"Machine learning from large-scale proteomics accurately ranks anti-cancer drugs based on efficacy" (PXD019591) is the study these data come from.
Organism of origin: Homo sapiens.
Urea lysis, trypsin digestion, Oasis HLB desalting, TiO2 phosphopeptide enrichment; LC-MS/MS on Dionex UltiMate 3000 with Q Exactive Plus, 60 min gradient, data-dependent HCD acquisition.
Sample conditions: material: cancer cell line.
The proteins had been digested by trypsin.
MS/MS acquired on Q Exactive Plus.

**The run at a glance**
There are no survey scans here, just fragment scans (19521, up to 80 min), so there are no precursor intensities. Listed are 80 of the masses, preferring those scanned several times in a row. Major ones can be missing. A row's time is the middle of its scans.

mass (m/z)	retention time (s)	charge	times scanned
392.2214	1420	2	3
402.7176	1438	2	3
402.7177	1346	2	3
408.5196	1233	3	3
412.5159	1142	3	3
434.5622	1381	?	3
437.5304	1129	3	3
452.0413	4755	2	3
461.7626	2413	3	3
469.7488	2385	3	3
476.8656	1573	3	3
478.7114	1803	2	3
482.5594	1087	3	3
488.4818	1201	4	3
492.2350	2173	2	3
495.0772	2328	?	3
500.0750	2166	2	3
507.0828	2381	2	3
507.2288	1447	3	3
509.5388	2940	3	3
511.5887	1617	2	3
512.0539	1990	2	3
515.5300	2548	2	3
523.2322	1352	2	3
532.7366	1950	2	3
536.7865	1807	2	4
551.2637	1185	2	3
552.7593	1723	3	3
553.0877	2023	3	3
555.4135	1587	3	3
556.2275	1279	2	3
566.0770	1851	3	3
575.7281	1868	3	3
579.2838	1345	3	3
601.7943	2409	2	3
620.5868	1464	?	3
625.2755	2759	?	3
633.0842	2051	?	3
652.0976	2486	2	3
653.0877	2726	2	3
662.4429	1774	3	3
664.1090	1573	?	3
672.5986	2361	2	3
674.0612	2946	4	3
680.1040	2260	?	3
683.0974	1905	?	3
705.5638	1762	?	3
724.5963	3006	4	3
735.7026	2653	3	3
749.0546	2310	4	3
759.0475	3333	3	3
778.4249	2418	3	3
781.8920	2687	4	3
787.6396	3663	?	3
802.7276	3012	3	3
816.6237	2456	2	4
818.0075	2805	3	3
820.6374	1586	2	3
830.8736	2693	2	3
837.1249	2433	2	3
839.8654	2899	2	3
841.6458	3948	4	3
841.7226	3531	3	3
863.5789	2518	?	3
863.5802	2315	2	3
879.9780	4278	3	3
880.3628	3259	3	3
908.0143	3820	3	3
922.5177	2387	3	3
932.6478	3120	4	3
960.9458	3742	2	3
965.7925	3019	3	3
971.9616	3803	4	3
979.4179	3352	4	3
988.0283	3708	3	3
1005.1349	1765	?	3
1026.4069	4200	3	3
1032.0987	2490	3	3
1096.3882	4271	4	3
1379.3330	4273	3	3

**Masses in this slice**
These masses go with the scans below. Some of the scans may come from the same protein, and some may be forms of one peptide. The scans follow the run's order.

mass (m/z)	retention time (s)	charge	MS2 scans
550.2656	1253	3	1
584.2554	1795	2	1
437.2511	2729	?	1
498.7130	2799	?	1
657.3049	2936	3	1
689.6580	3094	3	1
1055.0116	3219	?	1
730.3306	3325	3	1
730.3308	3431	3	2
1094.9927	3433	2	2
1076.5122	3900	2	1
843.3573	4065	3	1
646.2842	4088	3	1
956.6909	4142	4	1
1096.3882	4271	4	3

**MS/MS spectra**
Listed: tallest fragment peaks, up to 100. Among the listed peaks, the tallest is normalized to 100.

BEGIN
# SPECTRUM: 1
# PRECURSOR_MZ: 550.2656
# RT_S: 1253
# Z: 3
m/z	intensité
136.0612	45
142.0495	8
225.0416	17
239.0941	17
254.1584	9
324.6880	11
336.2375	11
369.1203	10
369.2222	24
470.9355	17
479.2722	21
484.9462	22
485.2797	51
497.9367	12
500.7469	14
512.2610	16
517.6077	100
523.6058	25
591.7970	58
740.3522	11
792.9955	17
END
Best match: RPPRAS(+79.97)PTRT(+79.97)PPR
How sure: uncertain, 40%
Close rivals: RPPRASPT(+79.97)RT(+79.97)PPR [outside chance, 15%]; other [uncertain, 45%]
The site of the modification is ambiguous.
Ions assigned (first sequence):
* 369.2222 = y3
* 254.1584 = b2
* 591.7970 = b10-H3PO4++
* 517.6077 = precursor-H3PO4+++

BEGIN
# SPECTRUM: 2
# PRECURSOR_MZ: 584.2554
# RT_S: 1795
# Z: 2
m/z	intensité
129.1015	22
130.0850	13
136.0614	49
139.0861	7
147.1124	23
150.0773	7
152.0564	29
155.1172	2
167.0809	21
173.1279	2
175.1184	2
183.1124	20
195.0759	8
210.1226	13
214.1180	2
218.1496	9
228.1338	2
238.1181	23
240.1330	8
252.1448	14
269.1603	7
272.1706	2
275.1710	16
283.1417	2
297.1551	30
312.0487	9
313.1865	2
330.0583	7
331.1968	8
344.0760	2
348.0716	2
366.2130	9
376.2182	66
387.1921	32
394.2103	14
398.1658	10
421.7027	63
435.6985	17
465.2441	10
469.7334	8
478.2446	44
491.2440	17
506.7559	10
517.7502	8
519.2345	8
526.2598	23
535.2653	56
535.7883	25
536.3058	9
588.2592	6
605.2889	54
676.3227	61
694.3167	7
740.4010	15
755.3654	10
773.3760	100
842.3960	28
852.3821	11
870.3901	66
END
Best match: GGLS(+79.97)PANDTGAK
How sure: secure, 99%
Ions assigned:
* 147.1124 = y1
* 218.1496 = y2
* 275.1710 = y3
* 376.2182 = y4
* 491.2440 = y5
* 605.2889 = y6
* 676.3227 = y7
* 773.3760 = y8
* 387.1921 = y8++
* 228.1338 = b3
* 129.1015 = y1-H2O
* 130.0850 = y1-NH3
* 588.2592 = y6-NH3
* 755.3654 = y8-H2O
* 842.3960 = y9-H3PO4
* 421.7027 = y9-H3PO4++
* 478.2446 = y10-H3PO4++
* 506.7559 = y11-H3PO4++
* 210.1226 = b3-H2O
* 297.1551 = b4-H3PO4
* 394.2103 = b5-H3PO4
* 465.2441 = b6-H3PO4
* 694.3167 = b8-H3PO4
* 852.3821 = b10-H3PO4
* 535.2653 = precursor-H3PO4++
* 283.1417 = internal-PAN
* 398.1658 = internal-PAND

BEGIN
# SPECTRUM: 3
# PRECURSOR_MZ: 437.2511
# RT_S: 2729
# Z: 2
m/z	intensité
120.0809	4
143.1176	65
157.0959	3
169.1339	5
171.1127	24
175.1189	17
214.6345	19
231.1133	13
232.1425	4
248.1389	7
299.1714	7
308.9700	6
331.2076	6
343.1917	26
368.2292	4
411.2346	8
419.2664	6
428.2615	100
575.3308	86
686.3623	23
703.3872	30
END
Best match: GLQVLMGR
How sure: favoured, 65%
Close rivals: other [outside chance, 35%]
Ions assigned:
* 175.1189 = y1
* 232.1425 = y2
* 575.3308 = y5
* 703.3872 = y6
* 171.1127 = b2
* 299.1714 = b3
* 686.3623 = y6-NH3
* 143.1176 = a2

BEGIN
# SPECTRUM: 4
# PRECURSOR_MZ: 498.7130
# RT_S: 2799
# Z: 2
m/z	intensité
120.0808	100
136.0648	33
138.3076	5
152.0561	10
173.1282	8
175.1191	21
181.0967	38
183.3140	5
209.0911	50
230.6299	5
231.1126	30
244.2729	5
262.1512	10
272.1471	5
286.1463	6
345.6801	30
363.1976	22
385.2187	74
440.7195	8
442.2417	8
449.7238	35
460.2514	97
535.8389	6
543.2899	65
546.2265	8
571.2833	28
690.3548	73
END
Best match: (-17.03)-QPFT(+79.97)PTSR
How sure: secure, 99%
Ions assigned:
* 175.1191 = y1
* 262.1512 = y2
* 363.1976 = y3
* 460.2514 = y4
* 230.6299 = y4++
* 209.0911 = b2
* 442.2417 = y4-H2O
* 543.2899 = y5-H3PO4
* 272.1471 = y5-H3PO4++
* 690.3548 = y6-H3PO4
* 345.6801 = y6-H3PO4++
* 181.0967 = a2
* 449.7238 = precursor-H3PO4++
* 120.0808 = imm F

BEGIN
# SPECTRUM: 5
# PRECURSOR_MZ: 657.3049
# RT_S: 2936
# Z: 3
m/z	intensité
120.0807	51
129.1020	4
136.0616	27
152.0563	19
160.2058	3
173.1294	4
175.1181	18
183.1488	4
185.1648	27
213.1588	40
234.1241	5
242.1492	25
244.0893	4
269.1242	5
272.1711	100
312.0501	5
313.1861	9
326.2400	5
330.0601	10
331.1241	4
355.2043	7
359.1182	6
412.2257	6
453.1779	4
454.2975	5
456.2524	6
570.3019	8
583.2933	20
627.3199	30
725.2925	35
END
Best match: VLLQASQDENFGNTT(+79.97)PR
How sure: secure, 98%
Ions assigned:
* 175.1181 = y1
* 272.1711 = y2
* 453.1779 = y3
* 725.2925 = y6
* 213.1588 = b2
* 326.2400 = b3
* 454.2975 = b4
* 355.2043 = y3-H3PO4
* 456.2524 = y4-H3PO4
* 570.3019 = y5-H3PO4
* 627.3199 = y6-H3PO4
* 185.1648 = a2
* 242.1492 = internal-LQ
* 244.0893 = internal-QD
* 313.1861 = internal-LQA
* 331.1241 = internal-SQD
* 359.1182 = internal-DEN
* 120.0807 = imm F

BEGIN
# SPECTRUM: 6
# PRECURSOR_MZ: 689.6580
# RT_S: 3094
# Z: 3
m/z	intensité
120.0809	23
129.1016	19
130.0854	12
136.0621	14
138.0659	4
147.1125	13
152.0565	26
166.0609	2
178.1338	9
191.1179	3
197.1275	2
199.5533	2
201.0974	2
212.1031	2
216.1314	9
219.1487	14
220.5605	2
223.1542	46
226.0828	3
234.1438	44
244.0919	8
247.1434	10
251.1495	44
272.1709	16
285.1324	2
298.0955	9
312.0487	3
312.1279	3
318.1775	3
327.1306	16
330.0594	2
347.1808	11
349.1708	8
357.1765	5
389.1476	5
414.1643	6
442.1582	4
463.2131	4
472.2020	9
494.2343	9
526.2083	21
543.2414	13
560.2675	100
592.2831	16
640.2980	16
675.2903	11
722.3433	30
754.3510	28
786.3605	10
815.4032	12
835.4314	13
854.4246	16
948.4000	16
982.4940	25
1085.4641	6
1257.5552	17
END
Best match: HLNEIDLFHC(+57.02)IDPNDSK
How sure: secure, 99%
Ions assigned:
* 147.1125 = y1
* 234.1438 = y2
* 349.1708 = y3
* 463.2131 = y4
* 560.2675 = y5
* 675.2903 = y6
* 948.4000 = y8
* 1085.4641 = y9
* 543.2414 = y9++
* 251.1495 = b2
* 494.2343 = b4
* 722.3433 = b6
* 835.4314 = b7
* 982.4940 = b8
* 640.2980 = b10++
* 754.3510 = b12++
* 129.1016 = y1-H2O
* 130.0854 = y1-NH3
* 216.1314 = y2-H2O
* 347.1808 = b3-H2O
* 223.1542 = a2
* 212.1031 = internal-PN
* 226.0828 = internal-NE-H2O
* 244.0919 = internal-NE
* 285.1324 = internal-FH
* 298.0955 = internal-HC(+57.02)
* 327.1306 = internal-DPN
* 357.1765 = internal-LNE
* 389.1476 = internal-C(+57.02)ID
* 442.1582 = internal-DPND
* 472.2020 = internal-NEID
* 526.2083 = internal-HC(+57.02)ID
* 120.0809 = imm F

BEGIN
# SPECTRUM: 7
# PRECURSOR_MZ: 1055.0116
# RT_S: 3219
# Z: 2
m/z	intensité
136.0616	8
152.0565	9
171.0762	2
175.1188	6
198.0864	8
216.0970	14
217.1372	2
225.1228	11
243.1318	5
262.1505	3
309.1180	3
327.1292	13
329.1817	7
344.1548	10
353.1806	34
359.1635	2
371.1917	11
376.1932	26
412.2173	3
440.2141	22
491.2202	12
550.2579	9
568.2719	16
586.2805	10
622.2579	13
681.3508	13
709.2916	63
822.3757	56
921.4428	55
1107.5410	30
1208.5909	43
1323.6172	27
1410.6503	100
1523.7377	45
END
Best match: ELQSQISDTSVVLSMDNSR
How sure: secure, 99%
Ions assigned:
* 175.1188 = y1
* 262.1505 = y2
* 376.1932 = y3
* 491.2202 = y4
* 622.2579 = y5
* 709.2916 = y6
* 822.3757 = y7
* 921.4428 = y8
* 1107.5410 = y10
* 1208.5909 = y11
* 1323.6172 = y12
* 1410.6503 = y13
* 1523.7377 = y14
* 243.1318 = b2
* 371.1917 = b3
* 586.2805 = b5
* 359.1635 = y3-NH3
* 225.1228 = b2-H2O
* 353.1806 = b3-H2O
* 440.2141 = b4-H2O
* 568.2719 = b5-H2O
* 681.3508 = b6-H2O
* 198.0864 = internal-QS-H2O
* 216.0970 = internal-QS
* 329.1817 = internal-LQS
* 344.1548 = internal-QSQ

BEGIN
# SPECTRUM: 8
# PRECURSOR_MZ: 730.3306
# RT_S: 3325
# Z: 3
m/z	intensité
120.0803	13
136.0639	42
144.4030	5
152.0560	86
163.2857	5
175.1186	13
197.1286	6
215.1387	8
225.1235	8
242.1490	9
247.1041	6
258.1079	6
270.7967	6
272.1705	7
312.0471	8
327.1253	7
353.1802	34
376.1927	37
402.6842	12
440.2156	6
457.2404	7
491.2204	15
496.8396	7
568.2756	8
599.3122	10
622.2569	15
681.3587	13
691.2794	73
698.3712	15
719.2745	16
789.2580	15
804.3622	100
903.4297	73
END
Compared with scan 7, this peptide measures about 79.96 Da heavier. Recurring here: scan 7's y1, y3, y4 and y5. Shifted by that mass: scan 7's y6 to 789.2580.
Best match: ELQSQISDTSVVLS(+79.97)MDNSR
How sure: probable, 90%
Ions assigned:
* 175.1186 = y1
* 376.1927 = y3
* 491.2204 = y4
* 622.2569 = y5
* 789.2580 = y6
* 691.2794 = y6-H3PO4
* 804.3622 = y7-H3PO4
* 402.6842 = y7-H3PO4++
* 903.4297 = y8-H3PO4
* 225.1235 = b2-H2O
* 353.1802 = b3-H2O
* 440.2156 = b4-H2O
* 568.2756 = b5-H2O
* 681.3587 = b6-H2O
* 215.1387 = a2
* 242.1490 = internal-LQ
* 457.2404 = internal-LQSQ

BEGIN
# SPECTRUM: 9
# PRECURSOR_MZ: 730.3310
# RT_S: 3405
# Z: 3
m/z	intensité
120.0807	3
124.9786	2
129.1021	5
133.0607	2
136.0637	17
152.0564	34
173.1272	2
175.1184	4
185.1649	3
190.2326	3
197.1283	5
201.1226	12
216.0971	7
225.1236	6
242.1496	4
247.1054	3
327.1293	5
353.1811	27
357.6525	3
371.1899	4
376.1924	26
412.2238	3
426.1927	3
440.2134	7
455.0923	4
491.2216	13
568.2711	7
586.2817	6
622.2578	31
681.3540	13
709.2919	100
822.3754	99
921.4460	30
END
Best match: ELQSQISDTS(+79.97)VVLSMDNSR
How sure: uncertain, 40%
Close rivals: ELQSQISDT(+79.97)SVVLSMDNSR [outside chance, 35%]; ELQSQIS(+79.97)DTSVVLSMDNSR [outside chance, 25%]
The site of the modification is ambiguous.
Ions assigned (first sequence):
* 175.1184 = y1
* 376.1924 = y3
* 491.2216 = y4
* 622.2578 = y5
* 709.2919 = y6
* 822.3754 = y7
* 921.4460 = y8
* 371.1899 = b3
* 586.2817 = b5
* 225.1236 = b2-H2O
* 353.1811 = b3-H2O
* 440.2134 = b4-H2O
* 568.2711 = b5-H2O
* 681.3540 = b6-H2O
* 173.1272 = internal-IS-CO
* 201.1226 = internal-IS
* 216.0971 = internal-QS
* 242.1496 = internal-LQ

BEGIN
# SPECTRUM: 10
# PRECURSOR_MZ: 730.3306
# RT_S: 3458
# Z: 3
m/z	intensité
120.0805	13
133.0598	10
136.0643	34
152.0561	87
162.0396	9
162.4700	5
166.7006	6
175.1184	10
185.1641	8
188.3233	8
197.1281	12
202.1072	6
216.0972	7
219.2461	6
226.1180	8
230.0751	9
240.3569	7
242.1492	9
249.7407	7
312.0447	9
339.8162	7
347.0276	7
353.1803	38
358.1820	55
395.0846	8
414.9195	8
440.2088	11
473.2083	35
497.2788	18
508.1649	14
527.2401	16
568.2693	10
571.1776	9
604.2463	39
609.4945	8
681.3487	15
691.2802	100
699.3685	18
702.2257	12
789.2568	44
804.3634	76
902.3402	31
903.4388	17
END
Against scan 7, the neutral mass is about 79.96 Da heavier. Shared peaks include scan 7's y1. Moved by the same mass: that scan's y5 to 702.2257, y6 to 789.2568, y7 to 902.3402.
Best match: ELQSQISDTSVVLSMDNS(+79.97)R
How sure: probable, 90%
Ions assigned:
* 175.1184 = y1
* 702.2257 = y5
* 789.2568 = y6
* 902.3402 = y7
* 699.3685 = b6
* 358.1820 = y3-H3PO4
* 473.2083 = y4-H3PO4
* 604.2463 = y5-H3PO4
* 691.2802 = y6-H3PO4
* 804.3634 = y7-H3PO4
* 903.4388 = y8-H3PO4
* 353.1803 = b3-H2O
* 440.2088 = b4-H2O
* 568.2693 = b5-H2O
* 681.3487 = b6-H2O
* 216.0972 = internal-QS
* 230.0751 = internal-DN
* 242.1492 = internal-LQ

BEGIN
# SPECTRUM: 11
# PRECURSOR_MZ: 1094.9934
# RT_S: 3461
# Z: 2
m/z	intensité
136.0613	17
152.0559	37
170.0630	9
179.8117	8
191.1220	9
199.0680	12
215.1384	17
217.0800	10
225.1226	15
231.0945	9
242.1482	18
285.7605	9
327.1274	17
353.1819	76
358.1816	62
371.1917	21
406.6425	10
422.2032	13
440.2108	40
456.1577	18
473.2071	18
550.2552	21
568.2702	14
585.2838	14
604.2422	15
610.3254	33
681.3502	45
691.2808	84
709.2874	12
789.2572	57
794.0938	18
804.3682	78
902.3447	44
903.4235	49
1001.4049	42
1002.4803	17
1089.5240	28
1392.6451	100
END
Against scan 7, this peptide measures about 79.96 Da heavier. Shared peaks include scan 7's b3. Moved by the same mass: that scan's y3 to 456.1577, y6 to 789.2572, y7 to 902.3447, y8 to 1001.4049.
Best match: ELQSQISDTSVVLSMDNS(+79.97)R
How sure: secure, 99%
Ions assigned:
* 456.1577 = y3
* 789.2572 = y6
* 902.3447 = y7
* 1001.4049 = y8
* 371.1917 = b3
* 1002.4803 = b9
* 1089.5240 = b10
* 358.1816 = y3-H3PO4
* 473.2071 = y4-H3PO4
* 604.2422 = y5-H3PO4
* 691.2808 = y6-H3PO4
* 804.3682 = y7-H3PO4
* 903.4235 = y8-H3PO4
* 1392.6451 = y13-H3PO4
* 225.1226 = b2-H2O
* 353.1819 = b3-H2O
* 440.2108 = b4-H2O
* 568.2702 = b5-H2O
* 681.3502 = b6-H2O
* 215.1384 = a2
* 217.0800 = internal-DT
* 242.1482 = internal-LQ

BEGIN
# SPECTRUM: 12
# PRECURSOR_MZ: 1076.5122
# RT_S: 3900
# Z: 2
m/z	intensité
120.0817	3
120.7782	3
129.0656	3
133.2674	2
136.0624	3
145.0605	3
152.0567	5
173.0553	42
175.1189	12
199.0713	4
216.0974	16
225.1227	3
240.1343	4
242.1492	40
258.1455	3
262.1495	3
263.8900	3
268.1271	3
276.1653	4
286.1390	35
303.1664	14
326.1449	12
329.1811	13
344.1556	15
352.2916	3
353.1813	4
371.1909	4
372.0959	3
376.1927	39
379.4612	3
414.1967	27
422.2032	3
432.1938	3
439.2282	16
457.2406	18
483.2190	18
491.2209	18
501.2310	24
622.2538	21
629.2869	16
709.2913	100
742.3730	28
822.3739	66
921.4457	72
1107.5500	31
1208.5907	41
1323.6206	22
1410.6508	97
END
Against scan 7, this peptide measures about 43.00 Da heavier. Recurring here: scan 7's y5, y6, y7, y8, y10, y11, y12 and y13. Shifted by that mass: scan 7's b2 to 286.1390, b3 to 414.1967, b5 to 629.2869.
Best match: (+43.01)-ELQSQISDTSVVLSMDNSR
How sure: probable, 90%
Ions assigned:
* 175.1189 = y1
* 262.1495 = y2
* 376.1927 = y3
* 491.2209 = y4
* 622.2538 = y5
* 709.2913 = y6
* 822.3739 = y7
* 921.4457 = y8
* 1107.5500 = y10
* 1208.5907 = y11
* 1323.6206 = y12
* 1410.6508 = y13
* 173.0553 = b1
* 286.1390 = b2
* 414.1967 = b3
* 501.2310 = b4
* 629.2869 = b5
* 742.3730 = b6
* 268.1271 = b2-H2O
* 483.2190 = b4-H2O
* 145.0605 = a1
* 258.1455 = a2
* 216.0974 = internal-QS
* 242.1492 = internal-LQ
* 326.1449 = internal-QSQ-H2O
* 329.1811 = internal-LQS
* 344.1556 = internal-QSQ
* 457.2406 = internal-LQSQ

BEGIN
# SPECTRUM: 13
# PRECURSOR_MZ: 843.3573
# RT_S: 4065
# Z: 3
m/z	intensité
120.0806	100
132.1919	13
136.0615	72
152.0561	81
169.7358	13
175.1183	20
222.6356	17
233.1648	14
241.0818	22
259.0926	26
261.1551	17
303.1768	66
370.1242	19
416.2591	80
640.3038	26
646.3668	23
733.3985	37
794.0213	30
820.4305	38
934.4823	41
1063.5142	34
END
Best match: FS(+79.97)FLASDTEEEEENSSMVLGAR
How sure: uncertain, 50%
Close rivals: FSFLAS(+79.97)DTEEEEENSSMVLGAR [outside chance, 25%]; FSFLASDT(+79.97)EEEEENSSMVLGAR [outside chance, 15%]
The site of the modification is ambiguous.
Ions assigned (first sequence):
* 175.1183 = y1
* 303.1768 = y3
* 416.2591 = y4
* 646.3668 = y6
* 733.3985 = y7
* 820.4305 = y8
* 1063.5142 = y10
* 241.0818 = internal-EE-H2O
* 259.0926 = internal-EE
* 120.0806 = imm F

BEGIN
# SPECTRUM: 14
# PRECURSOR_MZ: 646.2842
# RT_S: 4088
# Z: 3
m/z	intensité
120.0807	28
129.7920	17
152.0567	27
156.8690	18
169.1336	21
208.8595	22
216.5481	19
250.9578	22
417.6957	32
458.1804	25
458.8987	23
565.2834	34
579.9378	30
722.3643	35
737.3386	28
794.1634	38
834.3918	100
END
Best match: T(+79.97)PVS(+79.97)PVKFSPGDFWGR
How sure: outside chance, 25%
Close rivals: TPVS(+79.97)PVKFS(+79.97)PGDFWGR [outside chance, 20%]; T(+79.97)PVSPVKFS(+79.97)PGDFWGR [outside chance, 15%]; other [uncertain, 40%]
The site of the modification is ambiguous.
Ions assigned (first sequence):
* 565.2834 = y4
* 737.3386 = y6
* 834.3918 = y7
* 417.6957 = y7++
* 120.0807 = imm F

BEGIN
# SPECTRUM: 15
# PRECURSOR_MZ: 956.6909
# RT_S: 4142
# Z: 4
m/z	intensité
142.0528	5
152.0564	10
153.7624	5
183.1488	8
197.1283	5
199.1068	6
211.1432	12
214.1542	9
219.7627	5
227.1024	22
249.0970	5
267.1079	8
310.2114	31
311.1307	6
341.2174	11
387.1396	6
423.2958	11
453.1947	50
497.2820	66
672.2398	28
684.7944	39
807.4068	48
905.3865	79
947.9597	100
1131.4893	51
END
Best match: EHASSC(+57.02)PPSITNSMVDIPIVLINGC(+57.02)PEPGSS(+79.97)PPQR
How sure: uncertain, 50%
Close rivals: EHASSC(+57.02)PPSITNSMVDIPIVLINGC(+57.02)PEPGS(+79.97)SPPQR [outside chance, 10%]; other [uncertain, 40%]
The site of the modification is ambiguous.
Ions assigned (first sequence):
* 497.2820 = y4
* 905.3865 = y8
* 453.1947 = y8++
* 1131.4893 = y10
* 267.1079 = b2
* 672.2398 = b6
* 684.7944 = b13++
* 807.4068 = y8-H3PO4
* 249.0970 = b2-H2O
* 183.1488 = internal-IP-CO
* 199.1068 = internal-PE-CO
* 211.1432 = internal-IP
* 227.1024 = internal-PE
* 310.2114 = internal-PIV
* 341.2174 = internal-LIN
* 423.2958 = internal-IPIV

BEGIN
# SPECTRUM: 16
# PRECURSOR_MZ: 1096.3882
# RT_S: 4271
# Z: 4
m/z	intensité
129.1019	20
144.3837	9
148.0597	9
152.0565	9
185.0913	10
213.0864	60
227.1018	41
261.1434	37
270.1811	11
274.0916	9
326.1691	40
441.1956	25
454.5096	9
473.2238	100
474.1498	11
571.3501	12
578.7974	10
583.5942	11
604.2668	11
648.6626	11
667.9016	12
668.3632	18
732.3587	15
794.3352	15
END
Best match: FSEM(+15.99)MNNMGGDEDVDLPEVDGADDDS(+79.97)QDS(+79.97)DDEKMPDLE
How sure: outside chance, 15%
Close rivals: FS(+79.97)EM(+15.99)MNNMGGDEDVDLPEVDGADDDSQDS(+79.97)DDEKMPDLE [outside chance, 15%]; FS(+79.97)EM(+15.99)MNNMGGDEDVDLPEVDGADDDS(+79.97)QDSDDEKMPDLE [outside chance, 10%]; FS(+79.97)EMM(+15.99)NNMGGDEDVDLPEVDGADDDS(+79.97)QDSDDEKMPDLE [outside chance, 10%]; other [uncertain, 50%]
The site of the modification is ambiguous.
Ions assigned (first sequence):
* 148.0597 = y1
* 261.1434 = y2
* 473.2238 = y4
* 604.2668 = y5
* 732.3587 = y6
* 326.1691 = internal-DLP
* 441.1956 = internal-PEVD

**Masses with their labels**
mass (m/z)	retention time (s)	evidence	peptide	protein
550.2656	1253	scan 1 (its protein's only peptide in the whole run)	RPPRAS(+79.97)PTRT(+79.97)PPR (only a guess)	Uncharacterized protein DKFZp434B061 (Q9UF83), if the peptide is right (rests on one peptide)
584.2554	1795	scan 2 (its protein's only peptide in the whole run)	GGLS(+79.97)PANDTGAK	NMT1 (rests on one peptide)
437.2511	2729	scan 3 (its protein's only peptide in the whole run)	GLQVLMGR (uncertain)	CYFIP1 (or a close relative), if the peptide is right (rests on one peptide)
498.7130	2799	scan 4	(-17.03)-QPFT(+79.97)PTSR	NUP107
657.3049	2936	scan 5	VLLQASQDENFGNTT(+79.97)PR	NUP107
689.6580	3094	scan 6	HLNEIDLFHC(+57.02)IDPNDSK	PTGES3
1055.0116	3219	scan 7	ELQSQISDTSVVLSMDNSR	KRT8 (or a close relative)
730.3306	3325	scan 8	ELQSQISDTSVVLS(+79.97)MDNSR	KRT8 (or a close relative)
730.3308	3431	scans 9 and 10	ELQSQISDTSVVLSMDNS(+79.97)R	KRT8 (or a close relative)
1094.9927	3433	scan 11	ELQSQISDTSVVLSMDNS(+79.97)R	KRT8 (or a close relative)
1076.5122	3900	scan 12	(+43.01)-ELQSQISDTSVVLSMDNSR	KRT8 (or a close relative)
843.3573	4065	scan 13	FS(+79.97)FLASDTEEEEENSSMVLGAR (site uncertain)	SETD1A
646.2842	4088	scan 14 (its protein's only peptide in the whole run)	T(+79.97)PVS(+79.97)PVKFSPGDFWGR (only a guess)	RPS6KB1, if the peptide is right (rests on one peptide)
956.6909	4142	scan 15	EHASSC(+57.02)PPSITNSMVDIPIVLINGC(+57.02)PEPGSS(+79.97)PPQR (uncertain)	TNS4, if the peptide is right
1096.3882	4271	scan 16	FSEM(+15.99)MNNMGGDEDVDLPEVDGADDDS(+79.97)QDS(+79.97)DDEKMPDLE (only a guess)	PTGES3, if the peptide is right

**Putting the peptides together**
- Scans 4 and 5: 2 peptides of Nuclear pore complex protein Nup107 (NUP107, P57740). These scans cover residues 32-48 and 61-68 of its 925 residues.